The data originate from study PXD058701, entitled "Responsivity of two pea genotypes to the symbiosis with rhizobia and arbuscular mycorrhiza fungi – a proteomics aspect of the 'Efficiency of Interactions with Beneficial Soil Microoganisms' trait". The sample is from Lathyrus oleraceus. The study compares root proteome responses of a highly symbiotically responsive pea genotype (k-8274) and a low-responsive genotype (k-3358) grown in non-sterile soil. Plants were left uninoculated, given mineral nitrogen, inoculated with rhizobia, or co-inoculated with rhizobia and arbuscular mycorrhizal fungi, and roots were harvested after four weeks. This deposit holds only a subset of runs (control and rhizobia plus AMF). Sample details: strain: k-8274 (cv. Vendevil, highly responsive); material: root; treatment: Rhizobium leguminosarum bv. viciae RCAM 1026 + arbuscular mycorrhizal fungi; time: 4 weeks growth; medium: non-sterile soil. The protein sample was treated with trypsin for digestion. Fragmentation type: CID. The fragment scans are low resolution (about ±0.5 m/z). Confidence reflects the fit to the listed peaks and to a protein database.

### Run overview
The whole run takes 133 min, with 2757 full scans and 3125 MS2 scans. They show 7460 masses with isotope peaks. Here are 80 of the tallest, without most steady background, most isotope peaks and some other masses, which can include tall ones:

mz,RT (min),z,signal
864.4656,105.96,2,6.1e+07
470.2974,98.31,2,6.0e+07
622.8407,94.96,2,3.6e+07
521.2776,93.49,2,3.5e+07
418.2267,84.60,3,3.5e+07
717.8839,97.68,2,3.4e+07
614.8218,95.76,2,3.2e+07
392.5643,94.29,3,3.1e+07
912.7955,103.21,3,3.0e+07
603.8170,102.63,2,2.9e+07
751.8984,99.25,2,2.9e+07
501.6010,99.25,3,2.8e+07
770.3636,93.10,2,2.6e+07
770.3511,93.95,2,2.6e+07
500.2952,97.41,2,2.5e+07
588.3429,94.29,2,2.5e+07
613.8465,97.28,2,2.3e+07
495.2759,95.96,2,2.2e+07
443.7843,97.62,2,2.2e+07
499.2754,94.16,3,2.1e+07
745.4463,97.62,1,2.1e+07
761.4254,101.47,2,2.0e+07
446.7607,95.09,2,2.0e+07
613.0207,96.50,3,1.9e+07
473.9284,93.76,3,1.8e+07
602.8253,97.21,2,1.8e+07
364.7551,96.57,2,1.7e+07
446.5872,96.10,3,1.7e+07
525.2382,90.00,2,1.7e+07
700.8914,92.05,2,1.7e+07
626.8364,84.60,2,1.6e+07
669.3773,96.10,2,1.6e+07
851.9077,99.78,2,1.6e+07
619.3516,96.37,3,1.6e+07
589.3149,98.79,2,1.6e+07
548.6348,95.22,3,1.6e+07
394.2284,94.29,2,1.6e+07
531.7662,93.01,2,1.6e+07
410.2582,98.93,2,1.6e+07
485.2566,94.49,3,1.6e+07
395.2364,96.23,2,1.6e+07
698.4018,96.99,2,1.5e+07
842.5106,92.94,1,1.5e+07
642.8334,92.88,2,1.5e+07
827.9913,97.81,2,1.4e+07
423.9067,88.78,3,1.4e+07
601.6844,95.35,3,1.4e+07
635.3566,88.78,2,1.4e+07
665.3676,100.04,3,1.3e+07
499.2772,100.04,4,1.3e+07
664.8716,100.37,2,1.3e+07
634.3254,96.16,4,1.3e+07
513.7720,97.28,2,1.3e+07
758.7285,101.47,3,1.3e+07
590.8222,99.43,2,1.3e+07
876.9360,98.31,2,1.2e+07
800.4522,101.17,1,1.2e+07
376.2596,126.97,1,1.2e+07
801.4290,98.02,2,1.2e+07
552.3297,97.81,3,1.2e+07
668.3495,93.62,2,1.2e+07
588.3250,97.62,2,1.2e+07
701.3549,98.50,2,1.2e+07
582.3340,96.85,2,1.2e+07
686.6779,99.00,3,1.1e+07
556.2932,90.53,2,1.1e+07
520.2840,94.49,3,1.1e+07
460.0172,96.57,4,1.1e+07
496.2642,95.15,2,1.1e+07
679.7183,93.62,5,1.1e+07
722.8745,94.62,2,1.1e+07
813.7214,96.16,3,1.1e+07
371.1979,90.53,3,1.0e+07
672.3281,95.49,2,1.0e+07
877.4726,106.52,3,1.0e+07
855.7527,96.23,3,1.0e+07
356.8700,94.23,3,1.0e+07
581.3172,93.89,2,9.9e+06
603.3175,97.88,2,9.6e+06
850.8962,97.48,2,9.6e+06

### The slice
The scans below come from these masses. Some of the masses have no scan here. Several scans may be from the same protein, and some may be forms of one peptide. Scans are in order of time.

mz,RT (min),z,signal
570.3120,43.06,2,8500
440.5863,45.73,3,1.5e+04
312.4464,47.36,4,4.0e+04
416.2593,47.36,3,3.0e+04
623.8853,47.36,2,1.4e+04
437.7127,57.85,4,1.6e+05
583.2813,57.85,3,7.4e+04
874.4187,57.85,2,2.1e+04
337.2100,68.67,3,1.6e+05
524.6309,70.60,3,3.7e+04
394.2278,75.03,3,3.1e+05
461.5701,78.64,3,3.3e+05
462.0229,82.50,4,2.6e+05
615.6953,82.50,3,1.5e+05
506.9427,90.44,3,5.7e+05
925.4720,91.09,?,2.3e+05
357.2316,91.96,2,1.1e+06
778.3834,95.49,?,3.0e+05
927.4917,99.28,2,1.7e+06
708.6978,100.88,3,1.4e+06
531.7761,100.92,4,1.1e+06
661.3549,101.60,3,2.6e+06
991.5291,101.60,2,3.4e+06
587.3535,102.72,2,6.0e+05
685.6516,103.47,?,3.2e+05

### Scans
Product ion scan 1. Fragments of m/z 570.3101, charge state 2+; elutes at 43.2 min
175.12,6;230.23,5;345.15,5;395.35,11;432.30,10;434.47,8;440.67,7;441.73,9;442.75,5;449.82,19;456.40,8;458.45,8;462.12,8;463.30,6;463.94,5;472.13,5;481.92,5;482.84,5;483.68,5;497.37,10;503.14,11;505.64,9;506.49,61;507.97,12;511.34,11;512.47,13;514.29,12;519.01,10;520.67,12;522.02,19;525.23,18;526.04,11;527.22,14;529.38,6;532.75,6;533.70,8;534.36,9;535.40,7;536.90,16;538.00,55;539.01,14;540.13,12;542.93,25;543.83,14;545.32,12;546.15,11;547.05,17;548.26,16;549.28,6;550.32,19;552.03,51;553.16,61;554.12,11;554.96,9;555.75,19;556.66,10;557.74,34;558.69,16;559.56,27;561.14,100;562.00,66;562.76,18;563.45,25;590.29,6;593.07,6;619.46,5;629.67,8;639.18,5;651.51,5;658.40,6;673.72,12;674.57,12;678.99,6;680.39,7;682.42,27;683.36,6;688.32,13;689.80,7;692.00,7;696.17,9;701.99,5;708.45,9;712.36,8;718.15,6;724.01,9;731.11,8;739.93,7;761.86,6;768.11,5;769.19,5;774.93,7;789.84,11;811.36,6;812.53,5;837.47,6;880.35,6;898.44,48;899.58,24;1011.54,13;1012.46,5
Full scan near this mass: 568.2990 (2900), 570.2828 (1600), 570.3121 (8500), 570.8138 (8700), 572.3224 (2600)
Peaks accounted for:
m/z 175.12: y1
m/z 432.30: y3
m/z 682.42: y5
m/z 811.36: y6
m/z 898.44: y7
m/z 449.82: y7^2
m/z 1011.54: y8
m/z 506.49: y8^2
m/z 458.45: b4
m/z 708.45: b6
m/z 880.35: y7-H2O
m/z 680.39: a6
m/z 561.14: prec-H2O^2
m/z 683.36: y5 M+1
m/z 899.58: y7 M+1
m/z 1012.46: y8 M+1
Likeliest peptide: KISEIHQER (0.90)
Source protein: NADP-dependent oxidoreductase domain-containing protein (KIW84_053045, A0A9D4WP95)

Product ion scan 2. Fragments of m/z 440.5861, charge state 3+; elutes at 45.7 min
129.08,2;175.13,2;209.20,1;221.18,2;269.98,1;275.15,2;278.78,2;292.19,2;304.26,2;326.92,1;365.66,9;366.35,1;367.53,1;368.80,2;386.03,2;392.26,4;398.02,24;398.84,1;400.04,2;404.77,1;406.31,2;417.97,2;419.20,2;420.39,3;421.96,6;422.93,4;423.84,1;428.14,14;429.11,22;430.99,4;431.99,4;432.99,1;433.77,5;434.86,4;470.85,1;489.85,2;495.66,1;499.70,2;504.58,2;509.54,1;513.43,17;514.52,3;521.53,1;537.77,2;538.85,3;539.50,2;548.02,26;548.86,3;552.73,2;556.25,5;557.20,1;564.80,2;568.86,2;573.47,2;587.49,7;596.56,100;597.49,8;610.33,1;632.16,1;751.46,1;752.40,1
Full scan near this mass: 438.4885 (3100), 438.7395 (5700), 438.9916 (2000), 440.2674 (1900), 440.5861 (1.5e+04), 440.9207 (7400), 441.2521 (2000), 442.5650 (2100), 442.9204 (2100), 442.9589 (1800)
Peaks accounted for:
m/z 221.18: y3^2
m/z 556.25: y4
m/z 548.02: y9^2
m/z 365.66: y9^3
m/z 596.56: y10^2
m/z 398.02: y10^3
m/z 573.47: b10^2
m/z 419.20: b4-NH3
m/z 557.20: y4 M+1
Likeliest peptide: KPPLISKDHER (0.99)
Source protein: Uncharacterized protein (KIW84_040264, A0A9D5API2)

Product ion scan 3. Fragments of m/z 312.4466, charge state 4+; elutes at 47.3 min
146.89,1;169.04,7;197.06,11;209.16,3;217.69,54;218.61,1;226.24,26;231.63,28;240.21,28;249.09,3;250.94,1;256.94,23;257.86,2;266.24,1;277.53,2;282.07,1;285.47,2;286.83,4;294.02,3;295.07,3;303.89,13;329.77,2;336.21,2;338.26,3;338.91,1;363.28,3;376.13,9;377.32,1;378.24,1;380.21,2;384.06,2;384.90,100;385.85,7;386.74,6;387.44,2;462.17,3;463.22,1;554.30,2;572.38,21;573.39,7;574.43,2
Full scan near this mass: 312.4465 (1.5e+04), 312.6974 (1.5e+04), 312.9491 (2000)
Peaks accounted for:
m/z 376.13: y3
m/z 572.38: y5
m/z 286.83: y5^2
m/z 384.90: y7^2
m/z 256.94: y7^3
m/z 380.21: b3
m/z 240.21: b4^2
m/z 338.26: b6^2
m/z 226.24: b6^3
m/z 249.09: b2-NH3
m/z 462.17: b4-NH3
m/z 377.32: y3 M+1
m/z 573.39: y5 M+1
Likeliest peptide: KHNVPVPVTKK (0.99)
Source protein: argininosuccinate synthase (KIW84_042023, A0A9D4XBQ5)

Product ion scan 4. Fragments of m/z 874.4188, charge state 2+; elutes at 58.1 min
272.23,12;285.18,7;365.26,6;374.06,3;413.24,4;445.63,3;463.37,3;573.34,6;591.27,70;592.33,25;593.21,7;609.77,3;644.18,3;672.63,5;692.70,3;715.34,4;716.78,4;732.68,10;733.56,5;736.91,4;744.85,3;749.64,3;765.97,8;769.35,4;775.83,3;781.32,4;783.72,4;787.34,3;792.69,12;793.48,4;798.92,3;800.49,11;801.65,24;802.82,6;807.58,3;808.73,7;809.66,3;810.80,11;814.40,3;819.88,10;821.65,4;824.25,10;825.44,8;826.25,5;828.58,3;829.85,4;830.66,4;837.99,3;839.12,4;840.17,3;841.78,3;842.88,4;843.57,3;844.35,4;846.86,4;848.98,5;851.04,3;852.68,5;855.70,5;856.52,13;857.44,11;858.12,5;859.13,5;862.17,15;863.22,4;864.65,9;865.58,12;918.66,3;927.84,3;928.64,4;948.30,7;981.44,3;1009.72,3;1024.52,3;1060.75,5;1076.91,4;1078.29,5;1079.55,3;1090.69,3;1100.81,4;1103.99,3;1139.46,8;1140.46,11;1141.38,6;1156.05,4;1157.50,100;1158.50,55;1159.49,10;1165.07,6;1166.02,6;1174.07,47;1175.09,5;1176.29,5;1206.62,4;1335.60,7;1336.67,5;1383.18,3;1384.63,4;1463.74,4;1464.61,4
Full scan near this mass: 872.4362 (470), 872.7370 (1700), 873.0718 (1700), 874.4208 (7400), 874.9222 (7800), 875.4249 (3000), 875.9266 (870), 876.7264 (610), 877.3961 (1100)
Peaks accounted for:
m/z 365.26: y3
m/z 591.27: y5
m/z 1206.62: y10
m/z 1335.60: y11
m/z 1463.74: y12
m/z 732.68: y12^2
m/z 285.18: b2
m/z 413.24: b3
m/z 800.49: b6
m/z 1157.50: b9
m/z 765.97: b12^2
m/z 573.34: y5-H2O
m/z 1024.52: b8-H2O
m/z 1139.46: b9-H2O
m/z 1140.46: b9-NH3
m/z 865.58: prec-H2O^2
m/z 592.33: y5 M+1
m/z 1141.38: b9-NH3 M+1
m/z 1158.50: b9 M+1
m/z 1336.67: y11 M+1
m/z 1464.61: y12 M+1
Likeliest peptide: FHKEEEKNDPEFAK (0.99)
Source protein: Phosphoglycerate kinase (KIW84_010284, A0A9D5BBA5)

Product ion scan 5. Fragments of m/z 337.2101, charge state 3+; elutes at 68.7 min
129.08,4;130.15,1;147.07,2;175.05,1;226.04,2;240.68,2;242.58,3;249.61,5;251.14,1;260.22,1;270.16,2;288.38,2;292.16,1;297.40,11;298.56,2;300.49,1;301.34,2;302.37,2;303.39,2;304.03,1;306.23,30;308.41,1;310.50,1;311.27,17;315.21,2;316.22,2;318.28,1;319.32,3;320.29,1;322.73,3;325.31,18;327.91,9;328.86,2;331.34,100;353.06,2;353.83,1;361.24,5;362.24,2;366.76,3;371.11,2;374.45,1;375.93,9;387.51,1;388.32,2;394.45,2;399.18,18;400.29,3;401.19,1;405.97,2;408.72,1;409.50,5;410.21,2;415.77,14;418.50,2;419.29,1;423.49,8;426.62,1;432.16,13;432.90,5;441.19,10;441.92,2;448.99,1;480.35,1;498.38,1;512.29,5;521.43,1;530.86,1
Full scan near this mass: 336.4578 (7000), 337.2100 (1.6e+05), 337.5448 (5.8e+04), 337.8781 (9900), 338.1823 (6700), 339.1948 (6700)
Peaks accounted for:
m/z 147.07: y1
m/z 361.24: y3
m/z 249.61: y4^2
m/z 306.23: y5^2
m/z 399.18: b3
m/z 512.29: b4
m/z 325.31: b5^2
m/z 375.93: b6^2
m/z 432.16: b7^2
m/z 129.08: y1-H2O
m/z 297.40: y5-H2O^2
m/z 423.49: b7-H2O^2
m/z 331.34: prec-H2O^3
m/z 362.24: y3 M+1
m/z 400.29: b3 M+1
Likeliest peptide: LRELHTLK (0.99)
Source protein: Plasma membrane ATPase (KIW84_040484, A0A9D5AQV9)

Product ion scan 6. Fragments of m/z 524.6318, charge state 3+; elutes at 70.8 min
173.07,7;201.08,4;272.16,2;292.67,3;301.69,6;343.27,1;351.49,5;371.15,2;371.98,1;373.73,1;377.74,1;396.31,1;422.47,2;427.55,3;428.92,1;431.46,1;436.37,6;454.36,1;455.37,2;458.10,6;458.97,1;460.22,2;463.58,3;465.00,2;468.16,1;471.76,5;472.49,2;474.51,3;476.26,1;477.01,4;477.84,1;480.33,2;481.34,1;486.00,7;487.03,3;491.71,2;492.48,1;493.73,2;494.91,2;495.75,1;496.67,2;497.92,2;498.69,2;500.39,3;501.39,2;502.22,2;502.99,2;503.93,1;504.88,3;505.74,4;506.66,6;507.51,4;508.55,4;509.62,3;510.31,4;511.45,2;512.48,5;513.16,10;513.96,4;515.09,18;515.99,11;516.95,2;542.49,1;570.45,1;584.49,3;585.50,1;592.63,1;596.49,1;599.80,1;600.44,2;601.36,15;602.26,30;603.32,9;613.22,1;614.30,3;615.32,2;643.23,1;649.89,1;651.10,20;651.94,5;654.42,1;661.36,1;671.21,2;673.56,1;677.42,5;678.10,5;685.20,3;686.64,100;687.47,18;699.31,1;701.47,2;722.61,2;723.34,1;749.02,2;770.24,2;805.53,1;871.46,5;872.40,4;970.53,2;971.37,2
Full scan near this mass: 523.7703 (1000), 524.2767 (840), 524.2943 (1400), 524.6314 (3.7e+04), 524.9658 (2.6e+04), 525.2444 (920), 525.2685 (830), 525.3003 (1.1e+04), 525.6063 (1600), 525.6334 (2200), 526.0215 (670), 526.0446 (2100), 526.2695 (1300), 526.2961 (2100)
Peaks accounted for:
m/z 602.26: y5
m/z 701.47: y6
m/z 601.36: y10^2
m/z 651.10: y11^2
m/z 686.64: y12^2
m/z 201.08: b2
m/z 272.16: b3
m/z 614.30: b6
m/z 871.46: b8
m/z 970.53: b9
m/z 173.07: a2
m/z 603.32: y5 M+1
m/z 615.32: b6 M+1
Likeliest peptide: SLAVSRQEVPEKTK (0.99)
Source protein: Plasma membrane ATPase (KIW84_040484, A0A9D5AQV9)

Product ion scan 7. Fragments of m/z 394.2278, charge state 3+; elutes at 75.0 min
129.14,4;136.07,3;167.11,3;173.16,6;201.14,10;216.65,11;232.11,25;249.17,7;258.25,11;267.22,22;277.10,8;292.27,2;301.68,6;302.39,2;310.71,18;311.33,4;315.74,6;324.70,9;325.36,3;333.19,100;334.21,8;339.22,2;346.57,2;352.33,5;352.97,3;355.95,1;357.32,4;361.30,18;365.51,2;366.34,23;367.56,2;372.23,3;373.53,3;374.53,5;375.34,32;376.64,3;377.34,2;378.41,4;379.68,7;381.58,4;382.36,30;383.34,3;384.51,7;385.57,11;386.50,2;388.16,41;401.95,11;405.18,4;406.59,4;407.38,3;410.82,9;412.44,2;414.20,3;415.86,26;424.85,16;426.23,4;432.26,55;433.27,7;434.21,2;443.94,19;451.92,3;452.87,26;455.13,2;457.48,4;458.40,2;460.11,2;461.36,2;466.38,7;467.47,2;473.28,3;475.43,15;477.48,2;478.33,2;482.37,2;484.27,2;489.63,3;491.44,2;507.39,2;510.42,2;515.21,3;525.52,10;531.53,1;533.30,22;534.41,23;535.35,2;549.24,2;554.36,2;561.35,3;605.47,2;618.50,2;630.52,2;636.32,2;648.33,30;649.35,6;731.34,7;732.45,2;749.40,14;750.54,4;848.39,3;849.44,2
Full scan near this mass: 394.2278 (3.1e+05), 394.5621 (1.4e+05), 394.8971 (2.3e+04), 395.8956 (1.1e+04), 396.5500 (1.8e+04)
Peaks accounted for:
m/z 232.11: y2
m/z 333.19: y3
m/z 432.26: y4
m/z 216.65: y4^2
m/z 533.30: y5
m/z 267.22: y5^2
m/z 452.87: y9^2
m/z 534.41: y10^2
m/z 277.10: b2
m/z 405.18: b3
m/z 549.24: b5
m/z 648.33: b6
m/z 324.70: b6^2
m/z 749.40: b7
m/z 375.34: b7^2
m/z 848.39: b8
m/z 424.85: b8^2
m/z 475.43: b9^2
m/z 414.20: y4-H2O
m/z 258.25: y5-H2O^2
m/z 443.94: y9-H2O^2
m/z 525.52: y10-H2O^2
m/z 366.34: b7-H2O^2
m/z 415.86: b8-H2O^2
m/z 249.17: a2
m/z 136.07: Y immonium
m/z 433.27: y4 M+1
m/z 649.35: b6 M+1
m/z 750.54: b7 M+1
m/z 849.44: b8 M+1
Likeliest peptide: LYKGSVTVTGR (0.99)
Source protein: argininosuccinate synthase (KIW84_042023, A0A9D4XBQ5)

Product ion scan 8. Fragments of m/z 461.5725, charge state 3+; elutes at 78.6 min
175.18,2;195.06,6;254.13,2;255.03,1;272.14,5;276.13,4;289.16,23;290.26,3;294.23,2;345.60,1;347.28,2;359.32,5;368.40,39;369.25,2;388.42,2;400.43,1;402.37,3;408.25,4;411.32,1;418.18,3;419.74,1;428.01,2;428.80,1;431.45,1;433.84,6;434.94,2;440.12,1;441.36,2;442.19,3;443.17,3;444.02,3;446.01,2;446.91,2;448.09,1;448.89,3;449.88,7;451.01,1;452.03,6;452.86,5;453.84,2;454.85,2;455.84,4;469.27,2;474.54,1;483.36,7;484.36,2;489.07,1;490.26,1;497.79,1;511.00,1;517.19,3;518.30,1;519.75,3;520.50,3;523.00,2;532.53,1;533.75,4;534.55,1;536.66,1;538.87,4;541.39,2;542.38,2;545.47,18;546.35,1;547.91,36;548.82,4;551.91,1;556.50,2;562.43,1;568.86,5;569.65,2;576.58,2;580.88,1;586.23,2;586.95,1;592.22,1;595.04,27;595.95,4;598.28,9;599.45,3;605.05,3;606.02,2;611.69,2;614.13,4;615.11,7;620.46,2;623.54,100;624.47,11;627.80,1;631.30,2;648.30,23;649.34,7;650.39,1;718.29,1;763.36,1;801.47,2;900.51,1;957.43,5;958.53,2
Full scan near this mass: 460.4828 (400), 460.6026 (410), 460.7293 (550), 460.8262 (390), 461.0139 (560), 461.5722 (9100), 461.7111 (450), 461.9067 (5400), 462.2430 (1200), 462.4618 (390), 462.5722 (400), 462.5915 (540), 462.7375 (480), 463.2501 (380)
Peaks accounted for:
m/z 289.16: y2
m/z 418.18: y3
m/z 517.19: y4
m/z 648.30: y5
m/z 545.47: y9^2
m/z 595.04: y10^2
m/z 623.54: y11^2
m/z 195.06: b2
m/z 368.40: b7^2
m/z 433.84: b8^2
m/z 483.36: b9^2
m/z 547.91: b10^2
m/z 272.14: y2-NH3
m/z 276.13: b3-H2O
m/z 518.30: y4 M+1
m/z 649.34: y5 M+1
Likeliest peptide: HGVGRIDMVENR (0.99)
Source protein: argininosuccinate synthase (KIW84_042023, A0A9D4XBQ5)

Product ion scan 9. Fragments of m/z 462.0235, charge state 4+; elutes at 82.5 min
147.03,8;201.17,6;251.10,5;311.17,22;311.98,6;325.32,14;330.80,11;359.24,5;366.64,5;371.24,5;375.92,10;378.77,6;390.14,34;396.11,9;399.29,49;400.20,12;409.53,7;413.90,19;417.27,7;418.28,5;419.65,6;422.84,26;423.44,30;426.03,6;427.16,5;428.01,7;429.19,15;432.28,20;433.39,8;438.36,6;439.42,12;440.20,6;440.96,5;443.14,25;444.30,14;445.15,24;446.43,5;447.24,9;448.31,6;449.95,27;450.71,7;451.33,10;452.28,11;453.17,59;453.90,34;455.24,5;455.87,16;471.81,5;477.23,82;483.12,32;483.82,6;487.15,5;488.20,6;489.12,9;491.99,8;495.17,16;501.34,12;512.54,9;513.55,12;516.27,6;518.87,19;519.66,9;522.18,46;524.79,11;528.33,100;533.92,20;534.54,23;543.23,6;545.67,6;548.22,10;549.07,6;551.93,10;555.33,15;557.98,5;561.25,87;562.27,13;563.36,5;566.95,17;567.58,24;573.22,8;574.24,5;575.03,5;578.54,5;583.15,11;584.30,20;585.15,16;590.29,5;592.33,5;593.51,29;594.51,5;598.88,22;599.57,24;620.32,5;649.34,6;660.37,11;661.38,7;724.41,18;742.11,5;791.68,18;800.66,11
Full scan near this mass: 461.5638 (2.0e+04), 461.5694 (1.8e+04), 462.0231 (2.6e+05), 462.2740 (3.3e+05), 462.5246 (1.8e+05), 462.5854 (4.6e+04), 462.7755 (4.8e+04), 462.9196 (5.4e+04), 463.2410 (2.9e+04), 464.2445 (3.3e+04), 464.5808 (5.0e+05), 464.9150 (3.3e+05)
Relative to scan 5, the neutral mass is about 835.46 Da heavier. The peaks in common include scan 5's b3, b6^2 and y1.
Peaks accounted for:
m/z 147.03: y1
m/z 432.28: y4
m/z 561.25: y5
m/z 660.37: y6
m/z 598.88: y11^2
m/z 483.12: y13^3
m/z 399.29: b3
m/z 649.34: b5
m/z 375.92: b6^2
m/z 524.79: b9^2
m/z 593.51: b10^2
m/z 800.66: b14^2
m/z 371.24: a3
m/z 400.20: b3 M+1
m/z 433.39: y4 M+1
m/z 562.27: y5 M+1
Likeliest peptide: LRELHTLKGHVESVVK (0.99)
Source protein: Plasma membrane ATPase (KIW84_040484, A0A9D5AQV9)

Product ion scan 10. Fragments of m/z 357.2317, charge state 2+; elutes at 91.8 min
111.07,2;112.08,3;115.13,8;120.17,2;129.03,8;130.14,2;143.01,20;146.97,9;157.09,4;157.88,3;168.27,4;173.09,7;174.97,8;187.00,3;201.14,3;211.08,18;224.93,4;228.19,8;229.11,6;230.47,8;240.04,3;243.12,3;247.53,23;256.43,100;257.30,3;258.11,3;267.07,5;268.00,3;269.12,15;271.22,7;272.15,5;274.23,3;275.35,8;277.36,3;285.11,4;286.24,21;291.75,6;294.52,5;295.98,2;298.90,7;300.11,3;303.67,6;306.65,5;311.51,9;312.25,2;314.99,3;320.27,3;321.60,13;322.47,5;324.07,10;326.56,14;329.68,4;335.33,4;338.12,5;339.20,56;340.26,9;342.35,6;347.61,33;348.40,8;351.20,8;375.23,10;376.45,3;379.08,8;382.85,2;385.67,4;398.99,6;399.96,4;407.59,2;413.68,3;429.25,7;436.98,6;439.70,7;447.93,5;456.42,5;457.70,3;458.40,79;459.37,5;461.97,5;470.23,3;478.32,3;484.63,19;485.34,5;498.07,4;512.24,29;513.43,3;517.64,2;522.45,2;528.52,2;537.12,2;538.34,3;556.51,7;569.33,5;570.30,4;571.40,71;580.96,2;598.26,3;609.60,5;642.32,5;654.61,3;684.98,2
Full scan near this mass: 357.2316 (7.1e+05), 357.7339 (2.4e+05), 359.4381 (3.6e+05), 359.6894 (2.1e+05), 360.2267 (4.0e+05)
Peaks accounted for: none made
Likeliest peptide: no reliable match

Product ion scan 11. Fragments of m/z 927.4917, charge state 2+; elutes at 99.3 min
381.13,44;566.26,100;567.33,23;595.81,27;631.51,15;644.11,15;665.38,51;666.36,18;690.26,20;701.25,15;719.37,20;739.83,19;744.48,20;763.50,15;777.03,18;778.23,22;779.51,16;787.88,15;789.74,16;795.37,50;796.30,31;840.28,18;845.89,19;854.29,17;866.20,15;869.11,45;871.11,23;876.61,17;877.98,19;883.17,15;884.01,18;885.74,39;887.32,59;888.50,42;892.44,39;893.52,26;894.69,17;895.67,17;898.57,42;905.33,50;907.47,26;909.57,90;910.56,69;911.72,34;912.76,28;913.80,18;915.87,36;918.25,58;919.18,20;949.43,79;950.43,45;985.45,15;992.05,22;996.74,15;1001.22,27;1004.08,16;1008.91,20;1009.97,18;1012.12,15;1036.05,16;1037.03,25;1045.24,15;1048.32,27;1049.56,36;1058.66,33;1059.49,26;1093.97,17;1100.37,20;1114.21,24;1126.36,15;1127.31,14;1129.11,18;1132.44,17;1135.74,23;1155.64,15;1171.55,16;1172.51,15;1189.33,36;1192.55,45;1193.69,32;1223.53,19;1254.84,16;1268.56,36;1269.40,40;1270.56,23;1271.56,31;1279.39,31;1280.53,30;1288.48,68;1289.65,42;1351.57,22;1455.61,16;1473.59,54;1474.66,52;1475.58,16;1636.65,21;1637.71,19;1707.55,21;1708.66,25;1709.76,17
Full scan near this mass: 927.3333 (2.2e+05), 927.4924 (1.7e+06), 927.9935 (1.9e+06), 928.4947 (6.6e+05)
Peaks accounted for:
m/z 381.13: y3
m/z 566.26: y5
m/z 665.38: y6
m/z 778.23: y7
m/z 892.44: y8
m/z 949.43: y9
m/z 1048.32: y10
m/z 1135.74: y11
m/z 1192.55: y12
m/z 1279.39: y13
m/z 877.98: y18^2
m/z 719.37: b8
m/z 905.33: b10
m/z 1288.48: b14
m/z 1473.59: b16
m/z 1636.65: b17
m/z 701.25: b8-H2O
m/z 1171.55: b13-H2O
m/z 1455.61: b16-H2O
m/z 918.25: prec-H2O^2
m/z 567.33: y5 M+1
m/z 666.36: y6 M+1
m/z 893.52: y8 M+1
m/z 950.43: y9 M+1
m/z 1193.69: y12 M+1
m/z 1280.53: y13 M+1
m/z 1289.65: b14 M+1
m/z 1474.66: b16 M+1
m/z 1637.71: b17 M+1
Likeliest peptide: VFVSAASGSVGNIVGQYAK (0.99)
Source protein: Enoyl reductase (ER) domain-containing protein (KIW84_010680, A0A9D5BDX4)

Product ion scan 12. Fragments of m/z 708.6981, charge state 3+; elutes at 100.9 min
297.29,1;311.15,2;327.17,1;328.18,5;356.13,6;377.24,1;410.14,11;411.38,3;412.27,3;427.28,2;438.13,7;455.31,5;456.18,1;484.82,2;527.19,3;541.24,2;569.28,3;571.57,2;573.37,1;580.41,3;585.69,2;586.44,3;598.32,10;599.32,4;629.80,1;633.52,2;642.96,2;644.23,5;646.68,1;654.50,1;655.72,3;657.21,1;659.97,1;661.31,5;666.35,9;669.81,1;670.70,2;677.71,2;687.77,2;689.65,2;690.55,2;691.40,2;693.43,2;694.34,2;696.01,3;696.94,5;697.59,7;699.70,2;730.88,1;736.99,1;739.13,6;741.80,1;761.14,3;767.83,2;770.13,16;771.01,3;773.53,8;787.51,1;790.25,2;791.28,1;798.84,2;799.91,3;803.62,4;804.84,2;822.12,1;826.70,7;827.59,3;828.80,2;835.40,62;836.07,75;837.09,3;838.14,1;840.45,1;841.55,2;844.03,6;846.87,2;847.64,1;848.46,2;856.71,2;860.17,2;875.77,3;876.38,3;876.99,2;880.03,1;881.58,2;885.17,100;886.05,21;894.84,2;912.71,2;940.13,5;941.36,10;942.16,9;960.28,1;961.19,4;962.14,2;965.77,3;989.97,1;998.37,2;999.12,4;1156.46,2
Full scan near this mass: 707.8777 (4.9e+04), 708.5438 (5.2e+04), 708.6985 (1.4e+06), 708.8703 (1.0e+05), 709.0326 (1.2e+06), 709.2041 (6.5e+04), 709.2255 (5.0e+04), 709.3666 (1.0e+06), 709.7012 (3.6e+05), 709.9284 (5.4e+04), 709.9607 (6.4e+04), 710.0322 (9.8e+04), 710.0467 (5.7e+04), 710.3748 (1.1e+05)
Peaks accounted for:
m/z 412.27: y4
m/z 527.19: y5
m/z 598.32: y6
m/z 770.13: y14^2
m/z 835.40: y15^2
m/z 885.17: y16^2
m/z 941.36: y17^2
m/z 666.35: y18^3
m/z 455.31: b5
m/z 586.44: b6
m/z 642.96: b12^2
m/z 961.19: b18^2
m/z 693.43: y7-H2O
m/z 694.34: y7-NH3
m/z 569.28: b6-NH3
m/z 456.18: b5 M+1
m/z 599.32: y6 M+1
Likeliest peptide: GANLVMDNDILKELADAHGK (0.99)
Source protein: NADP-dependent oxidoreductase domain-containing protein (KIW84_053045, A0A9D4WP95)

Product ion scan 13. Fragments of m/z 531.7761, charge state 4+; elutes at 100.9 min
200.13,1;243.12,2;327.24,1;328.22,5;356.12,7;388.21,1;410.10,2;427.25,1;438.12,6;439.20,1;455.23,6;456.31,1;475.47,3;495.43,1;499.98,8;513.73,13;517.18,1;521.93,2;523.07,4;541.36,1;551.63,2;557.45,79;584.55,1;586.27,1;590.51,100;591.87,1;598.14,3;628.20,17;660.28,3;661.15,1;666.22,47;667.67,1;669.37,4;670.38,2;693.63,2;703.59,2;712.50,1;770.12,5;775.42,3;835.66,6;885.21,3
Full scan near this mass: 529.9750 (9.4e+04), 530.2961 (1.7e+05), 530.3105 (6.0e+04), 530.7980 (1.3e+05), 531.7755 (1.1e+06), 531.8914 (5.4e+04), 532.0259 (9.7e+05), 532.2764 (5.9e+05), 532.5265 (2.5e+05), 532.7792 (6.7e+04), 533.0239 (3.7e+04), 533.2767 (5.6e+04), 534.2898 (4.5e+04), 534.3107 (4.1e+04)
The same neutral mass as scan 12, in a different charge state and at about the same time. The peaks in common include scan 12's b5, y14^2, y15^2, y16^2 and y18^3.
Peaks accounted for:
m/z 770.12: y14^2
m/z 835.66: y15^2
m/z 557.45: y15^3
m/z 885.21: y16^2
m/z 590.51: y16^3
m/z 628.20: y17^3
m/z 666.22: y18^3
m/z 243.12: b3
m/z 356.12: b4
m/z 455.23: b5
m/z 438.12: b5-NH3
m/z 328.22: a4
m/z 513.73: y14^3 or b10-H2O^2
m/z 439.20: b5-NH3 M+1
m/z 456.31: b5 M+1
Likeliest peptide: GANLVMDNDILKELADAHGK (0.90)
Source protein: NADP-dependent oxidoreductase domain-containing protein (KIW84_053045, A0A9D4WP95)

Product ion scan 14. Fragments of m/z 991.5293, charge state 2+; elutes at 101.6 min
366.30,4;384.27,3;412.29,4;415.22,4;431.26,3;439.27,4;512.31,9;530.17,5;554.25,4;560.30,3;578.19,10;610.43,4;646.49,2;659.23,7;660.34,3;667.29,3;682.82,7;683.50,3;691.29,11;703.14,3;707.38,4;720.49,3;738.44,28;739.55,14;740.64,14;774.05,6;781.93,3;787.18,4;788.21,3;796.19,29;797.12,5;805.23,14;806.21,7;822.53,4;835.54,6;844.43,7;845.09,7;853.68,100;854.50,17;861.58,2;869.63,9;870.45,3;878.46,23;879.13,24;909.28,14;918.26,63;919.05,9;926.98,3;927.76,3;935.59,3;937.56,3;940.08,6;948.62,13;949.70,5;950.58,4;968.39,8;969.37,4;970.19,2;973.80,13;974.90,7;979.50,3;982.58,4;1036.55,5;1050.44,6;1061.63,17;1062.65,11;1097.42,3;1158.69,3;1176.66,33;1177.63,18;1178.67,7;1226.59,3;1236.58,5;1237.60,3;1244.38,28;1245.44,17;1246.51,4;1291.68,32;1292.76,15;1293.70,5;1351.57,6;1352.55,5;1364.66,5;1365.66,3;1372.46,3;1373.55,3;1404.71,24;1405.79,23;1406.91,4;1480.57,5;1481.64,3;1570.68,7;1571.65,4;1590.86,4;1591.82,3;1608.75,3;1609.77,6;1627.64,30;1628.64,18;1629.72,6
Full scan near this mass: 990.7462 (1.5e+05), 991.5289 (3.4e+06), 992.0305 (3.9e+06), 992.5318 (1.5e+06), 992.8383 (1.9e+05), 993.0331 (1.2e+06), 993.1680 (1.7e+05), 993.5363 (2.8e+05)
Peaks accounted for:
m/z 578.19: y4
m/z 691.29: y5
m/z 806.21: y6
m/z 1244.38: y10
m/z 1570.68: y13
m/z 1627.64: y14
m/z 878.46: y15^2
m/z 412.29: b4
m/z 610.43: b6
m/z 738.44: b7
m/z 835.54: b8
m/z 948.62: b9
m/z 1061.63: b10
m/z 1176.66: b11
m/z 1291.68: b12
m/z 1404.71: b13
m/z 1590.86: b14
m/z 796.19: b14^2
m/z 853.68: b15^2
m/z 918.26: b16^2
m/z 1609.77: y14-H2O
m/z 720.49: b7-H2O
m/z 1158.69: b11-H2O
m/z 384.27: a4
m/z 739.55: b7 M+1
m/z 949.70: b9 M+1
m/z 1062.65: b10 M+1
m/z 1177.63: b11 M+1
m/z 1245.44: y10 M+1
m/z 1292.76: b12 M+1
m/z 1405.79: b13 M+1
m/z 1571.65: y13 M+1
m/z 1591.82: b14 M+1
m/z 1628.64: y14 M+1
Likeliest peptide: LIKGPTKPLLDDLWDEE (0.99)
Source protein: NADP-dependent oxidoreductase domain-containing protein (KIW84_053045, A0A9D4WP95)

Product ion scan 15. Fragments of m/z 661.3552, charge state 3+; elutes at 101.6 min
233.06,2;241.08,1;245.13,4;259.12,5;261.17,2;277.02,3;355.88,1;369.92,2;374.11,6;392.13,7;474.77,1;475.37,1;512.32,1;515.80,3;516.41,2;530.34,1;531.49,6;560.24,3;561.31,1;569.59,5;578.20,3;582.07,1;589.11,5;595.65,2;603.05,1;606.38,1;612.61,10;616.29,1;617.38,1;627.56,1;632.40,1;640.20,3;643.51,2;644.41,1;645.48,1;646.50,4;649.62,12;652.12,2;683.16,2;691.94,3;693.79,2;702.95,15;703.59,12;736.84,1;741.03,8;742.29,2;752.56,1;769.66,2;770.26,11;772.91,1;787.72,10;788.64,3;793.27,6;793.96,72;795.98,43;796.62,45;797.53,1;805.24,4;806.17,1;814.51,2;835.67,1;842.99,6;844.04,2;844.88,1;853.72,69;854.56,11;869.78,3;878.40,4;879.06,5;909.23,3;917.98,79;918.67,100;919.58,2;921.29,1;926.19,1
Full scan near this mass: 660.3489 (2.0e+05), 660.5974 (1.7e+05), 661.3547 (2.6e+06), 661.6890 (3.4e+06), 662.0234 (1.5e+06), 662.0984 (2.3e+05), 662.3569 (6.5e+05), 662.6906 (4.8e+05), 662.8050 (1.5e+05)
The same neutral mass as scan 14, in a different charge state and at about the same time. Recurring here: scan 14's b14^2, b15^2, b16^2, y4 and y15^2.
Peaks accounted for:
m/z 277.02: y2
m/z 392.13: y3
m/z 578.20: y4
m/z 878.40: y15^2
m/z 531.49: b10^2
m/z 589.11: b11^2
m/z 646.50: b12^2
m/z 702.95: b13^2
m/z 795.98: b14^2
m/z 853.72: b15^2
m/z 917.98: b16^2
m/z 612.61: b16^3
m/z 259.12: y2-H2O
m/z 374.11: y3-H2O
m/z 560.24: y4-H2O
m/z 561.31: y4-H2O M+1
Likeliest peptide: LIKGPTKPLLDDLWDEE (0.99)
Source protein: NADP-dependent oxidoreductase domain-containing protein (KIW84_053045, A0A9D4WP95)

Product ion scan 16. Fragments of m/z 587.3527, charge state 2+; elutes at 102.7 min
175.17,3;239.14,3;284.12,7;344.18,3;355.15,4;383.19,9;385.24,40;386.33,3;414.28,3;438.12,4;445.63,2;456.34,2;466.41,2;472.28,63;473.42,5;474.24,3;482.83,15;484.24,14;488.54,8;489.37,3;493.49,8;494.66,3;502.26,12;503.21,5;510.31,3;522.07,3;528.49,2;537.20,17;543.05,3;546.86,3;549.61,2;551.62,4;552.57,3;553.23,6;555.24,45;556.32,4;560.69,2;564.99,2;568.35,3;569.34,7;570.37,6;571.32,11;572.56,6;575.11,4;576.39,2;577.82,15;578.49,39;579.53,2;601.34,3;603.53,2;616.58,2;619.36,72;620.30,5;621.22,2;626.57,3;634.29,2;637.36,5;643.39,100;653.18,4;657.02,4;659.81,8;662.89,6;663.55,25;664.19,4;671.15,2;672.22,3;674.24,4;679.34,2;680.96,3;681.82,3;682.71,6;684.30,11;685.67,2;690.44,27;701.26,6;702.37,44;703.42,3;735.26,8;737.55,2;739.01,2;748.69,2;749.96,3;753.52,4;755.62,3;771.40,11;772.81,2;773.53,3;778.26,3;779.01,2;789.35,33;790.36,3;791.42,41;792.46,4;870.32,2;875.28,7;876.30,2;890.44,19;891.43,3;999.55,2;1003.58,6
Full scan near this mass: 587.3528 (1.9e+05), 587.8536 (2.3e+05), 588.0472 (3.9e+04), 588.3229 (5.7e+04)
Peaks accounted for:
m/z 175.17: y1
m/z 385.24: y3
m/z 472.28: y4
m/z 619.36: y5
m/z 690.44: y6
m/z 791.42: y7
m/z 890.44: y8
m/z 1003.58: y9
m/z 502.26: y9^2
m/z 284.12: b3
m/z 383.19: b4
m/z 484.24: b5
m/z 555.24: b6
m/z 702.37: b7
m/z 789.35: b8
m/z 999.55: b10
m/z 601.34: y5-H2O
m/z 537.20: b6-H2O
m/z 684.30: b7-H2O
m/z 771.40: b8-H2O
m/z 578.49: prec-H2O^2
m/z 386.33: y3 M+1
m/z 473.42: y4 M+1
m/z 556.32: b6 M+1
m/z 620.30: y5 M+1
m/z 703.42: b7 M+1
m/z 790.36: b8 M+1
m/z 792.46: y7 M+1
m/z 891.43: y8 M+1
Likeliest peptide: GIIVTAFSPLR (0.99)
Source protein: NADP-dependent oxidoreductase domain-containing protein (KIW84_053045, A0A9D4WP95)

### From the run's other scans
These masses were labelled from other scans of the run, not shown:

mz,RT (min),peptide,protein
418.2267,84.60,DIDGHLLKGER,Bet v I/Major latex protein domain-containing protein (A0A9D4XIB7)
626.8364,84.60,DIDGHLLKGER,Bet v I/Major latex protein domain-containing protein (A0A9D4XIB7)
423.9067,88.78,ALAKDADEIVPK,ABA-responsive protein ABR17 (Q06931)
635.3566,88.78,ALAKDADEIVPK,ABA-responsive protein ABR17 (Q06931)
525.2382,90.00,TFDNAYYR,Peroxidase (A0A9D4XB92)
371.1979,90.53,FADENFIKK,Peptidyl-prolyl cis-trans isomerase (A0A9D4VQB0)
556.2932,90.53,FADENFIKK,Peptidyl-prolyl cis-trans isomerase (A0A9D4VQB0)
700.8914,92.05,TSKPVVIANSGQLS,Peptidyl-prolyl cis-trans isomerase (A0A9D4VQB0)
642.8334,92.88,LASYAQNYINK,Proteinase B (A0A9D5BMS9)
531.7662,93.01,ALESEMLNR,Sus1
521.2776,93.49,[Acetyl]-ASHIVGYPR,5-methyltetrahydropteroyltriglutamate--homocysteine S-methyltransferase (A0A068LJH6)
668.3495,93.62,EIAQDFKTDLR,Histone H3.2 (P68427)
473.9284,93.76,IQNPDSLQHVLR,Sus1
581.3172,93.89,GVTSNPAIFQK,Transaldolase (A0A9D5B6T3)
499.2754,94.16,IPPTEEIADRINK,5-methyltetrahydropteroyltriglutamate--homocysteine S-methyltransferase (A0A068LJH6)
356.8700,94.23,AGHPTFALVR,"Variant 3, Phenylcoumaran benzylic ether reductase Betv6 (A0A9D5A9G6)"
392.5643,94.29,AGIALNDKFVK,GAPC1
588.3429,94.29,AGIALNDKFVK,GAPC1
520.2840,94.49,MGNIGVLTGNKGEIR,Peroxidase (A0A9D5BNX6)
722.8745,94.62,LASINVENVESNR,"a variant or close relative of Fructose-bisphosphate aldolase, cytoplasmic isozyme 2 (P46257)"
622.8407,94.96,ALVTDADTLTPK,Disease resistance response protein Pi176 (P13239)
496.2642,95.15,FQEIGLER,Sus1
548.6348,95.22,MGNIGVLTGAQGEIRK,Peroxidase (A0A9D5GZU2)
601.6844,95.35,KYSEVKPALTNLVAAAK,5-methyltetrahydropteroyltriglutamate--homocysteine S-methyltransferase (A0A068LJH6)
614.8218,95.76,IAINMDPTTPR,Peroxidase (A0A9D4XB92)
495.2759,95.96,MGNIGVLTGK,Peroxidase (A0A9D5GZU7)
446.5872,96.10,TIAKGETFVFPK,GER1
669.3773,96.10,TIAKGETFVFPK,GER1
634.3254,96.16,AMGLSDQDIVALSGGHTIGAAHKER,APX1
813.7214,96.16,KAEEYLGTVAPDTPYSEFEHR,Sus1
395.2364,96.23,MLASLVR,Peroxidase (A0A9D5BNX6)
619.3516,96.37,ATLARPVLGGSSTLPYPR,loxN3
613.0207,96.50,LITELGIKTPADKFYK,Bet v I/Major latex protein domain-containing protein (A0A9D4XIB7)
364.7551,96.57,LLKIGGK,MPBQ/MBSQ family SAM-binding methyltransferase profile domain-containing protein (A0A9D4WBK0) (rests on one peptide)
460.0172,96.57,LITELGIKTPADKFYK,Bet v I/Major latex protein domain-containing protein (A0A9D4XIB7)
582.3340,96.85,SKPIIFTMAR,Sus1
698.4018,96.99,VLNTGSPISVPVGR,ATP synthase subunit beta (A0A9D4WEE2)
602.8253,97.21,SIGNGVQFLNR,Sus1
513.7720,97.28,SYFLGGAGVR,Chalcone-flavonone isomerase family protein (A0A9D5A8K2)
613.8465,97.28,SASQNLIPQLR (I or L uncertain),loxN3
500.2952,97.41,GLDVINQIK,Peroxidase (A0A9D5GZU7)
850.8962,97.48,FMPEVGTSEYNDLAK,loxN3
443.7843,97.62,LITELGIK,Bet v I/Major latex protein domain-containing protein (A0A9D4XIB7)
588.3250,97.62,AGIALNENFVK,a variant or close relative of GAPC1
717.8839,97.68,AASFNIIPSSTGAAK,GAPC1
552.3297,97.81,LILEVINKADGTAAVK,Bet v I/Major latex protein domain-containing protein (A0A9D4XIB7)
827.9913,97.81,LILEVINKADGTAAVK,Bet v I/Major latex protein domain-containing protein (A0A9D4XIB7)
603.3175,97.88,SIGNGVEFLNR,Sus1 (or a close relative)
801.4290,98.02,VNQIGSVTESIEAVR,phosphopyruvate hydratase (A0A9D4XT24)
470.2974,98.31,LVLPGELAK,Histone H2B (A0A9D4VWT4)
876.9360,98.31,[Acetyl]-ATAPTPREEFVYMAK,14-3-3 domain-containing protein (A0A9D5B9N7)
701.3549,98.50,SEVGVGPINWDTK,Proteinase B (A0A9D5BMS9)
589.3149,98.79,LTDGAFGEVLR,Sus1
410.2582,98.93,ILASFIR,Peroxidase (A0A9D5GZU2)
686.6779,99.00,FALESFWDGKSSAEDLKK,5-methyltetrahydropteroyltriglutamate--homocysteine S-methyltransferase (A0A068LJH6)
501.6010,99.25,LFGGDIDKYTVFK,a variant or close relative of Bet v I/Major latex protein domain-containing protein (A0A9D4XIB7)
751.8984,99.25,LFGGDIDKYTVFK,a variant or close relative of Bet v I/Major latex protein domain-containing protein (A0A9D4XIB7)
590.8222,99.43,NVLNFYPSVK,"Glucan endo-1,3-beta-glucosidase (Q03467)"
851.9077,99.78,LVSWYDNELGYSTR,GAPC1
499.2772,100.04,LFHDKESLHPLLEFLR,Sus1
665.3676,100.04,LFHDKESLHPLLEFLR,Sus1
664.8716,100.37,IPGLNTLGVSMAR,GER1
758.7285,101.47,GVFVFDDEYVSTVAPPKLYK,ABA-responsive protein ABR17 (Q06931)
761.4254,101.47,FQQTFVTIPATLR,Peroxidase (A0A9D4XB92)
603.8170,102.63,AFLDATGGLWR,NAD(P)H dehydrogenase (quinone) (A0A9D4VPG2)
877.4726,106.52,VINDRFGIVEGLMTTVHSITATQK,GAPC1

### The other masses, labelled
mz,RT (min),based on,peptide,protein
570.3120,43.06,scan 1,KISEIHQER,NADP-dependent oxidoreductase domain-containing protein (A0A9D4WP95)
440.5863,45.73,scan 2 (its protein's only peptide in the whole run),KPPLISKDHER,Uncharacterized protein (A0A9D5API2) (rests on one peptide)
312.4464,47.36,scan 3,KHNVPVPVTKK,argininosuccinate synthase (A0A9D4XBQ5)
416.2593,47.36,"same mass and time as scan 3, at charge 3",KHNVPVPVTKK,argininosuccinate synthase (A0A9D4XBQ5)
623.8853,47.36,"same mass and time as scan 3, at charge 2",KHNVPVPVTKK,argininosuccinate synthase (A0A9D4XBQ5)
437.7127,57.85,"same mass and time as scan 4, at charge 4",FHKEEEKNDPEFAK,Phosphoglycerate kinase (A0A9D5BBA5)
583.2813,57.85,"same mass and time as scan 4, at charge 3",FHKEEEKNDPEFAK,Phosphoglycerate kinase (A0A9D5BBA5)
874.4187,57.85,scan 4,FHKEEEKNDPEFAK,Phosphoglycerate kinase (A0A9D5BBA5)
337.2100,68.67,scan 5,LRELHTLK,Plasma membrane ATPase (A0A9D5AQV9)
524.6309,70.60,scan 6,SLAVSRQEVPEKTK,Plasma membrane ATPase (A0A9D5AQV9)
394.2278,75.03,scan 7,LYKGSVTVTGR,argininosuccinate synthase (A0A9D4XBQ5)
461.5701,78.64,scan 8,HGVGRIDMVENR,argininosuccinate synthase (A0A9D4XBQ5)
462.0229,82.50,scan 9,LRELHTLKGHVESVVK,Plasma membrane ATPase (A0A9D5AQV9)
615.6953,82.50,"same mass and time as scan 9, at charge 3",LRELHTLKGHVESVVK,Plasma membrane ATPase (A0A9D5AQV9)
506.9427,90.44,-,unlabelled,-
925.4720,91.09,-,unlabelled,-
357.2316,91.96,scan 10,unlabelled,-
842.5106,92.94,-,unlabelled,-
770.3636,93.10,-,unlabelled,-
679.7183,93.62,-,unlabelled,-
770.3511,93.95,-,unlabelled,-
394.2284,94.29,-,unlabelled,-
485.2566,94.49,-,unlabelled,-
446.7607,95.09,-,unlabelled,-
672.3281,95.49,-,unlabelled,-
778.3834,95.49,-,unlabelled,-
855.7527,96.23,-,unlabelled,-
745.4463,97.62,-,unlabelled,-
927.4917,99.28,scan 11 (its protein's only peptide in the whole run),VFVSAASGSVGNIVGQYAK,Enoyl reductase (ER) domain-containing protein (A0A9D5BDX4) (rests on one peptide)
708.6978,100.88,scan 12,GANLVMDNDILKELADAHGK,NADP-dependent oxidoreductase domain-containing protein (A0A9D4WP95)
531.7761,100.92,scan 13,GANLVMDNDILKELADAHGK,NADP-dependent oxidoreductase domain-containing protein (A0A9D4WP95)
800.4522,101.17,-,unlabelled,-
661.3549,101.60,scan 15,LIKGPTKPLLDDLWDEE,NADP-dependent oxidoreductase domain-containing protein (A0A9D4WP95)
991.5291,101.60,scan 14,LIKGPTKPLLDDLWDEE,NADP-dependent oxidoreductase domain-containing protein (A0A9D4WP95)
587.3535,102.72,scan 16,GIIVTAFSPLR,NADP-dependent oxidoreductase domain-containing protein (A0A9D4WP95)
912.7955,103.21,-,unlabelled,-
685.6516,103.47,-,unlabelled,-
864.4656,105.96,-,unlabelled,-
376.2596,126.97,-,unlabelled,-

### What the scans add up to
- Scans 1, 12, 13, 14, 15 and 16: 4 peptides of NADP-dependent oxidoreductase domain-containing protein (KIW84_053045, A0A9D4WP95). These scans cover residues 210-220, 226-245 and 290-315 of its 315 residues.
- Scans 3, 7 and 8: 3 peptides of argininosuccinate synthase (KIW84_042023, A0A9D4XBQ5). These scans cover residues 240-250, 330-341 and 422-432 of its 478 residues.
- Scans 5, 6 and 9: 3 peptides of Plasma membrane ATPase (KIW84_040484, A0A9D5AQV9). These scans cover residues 469-482 and 929-944 of its 959 residues.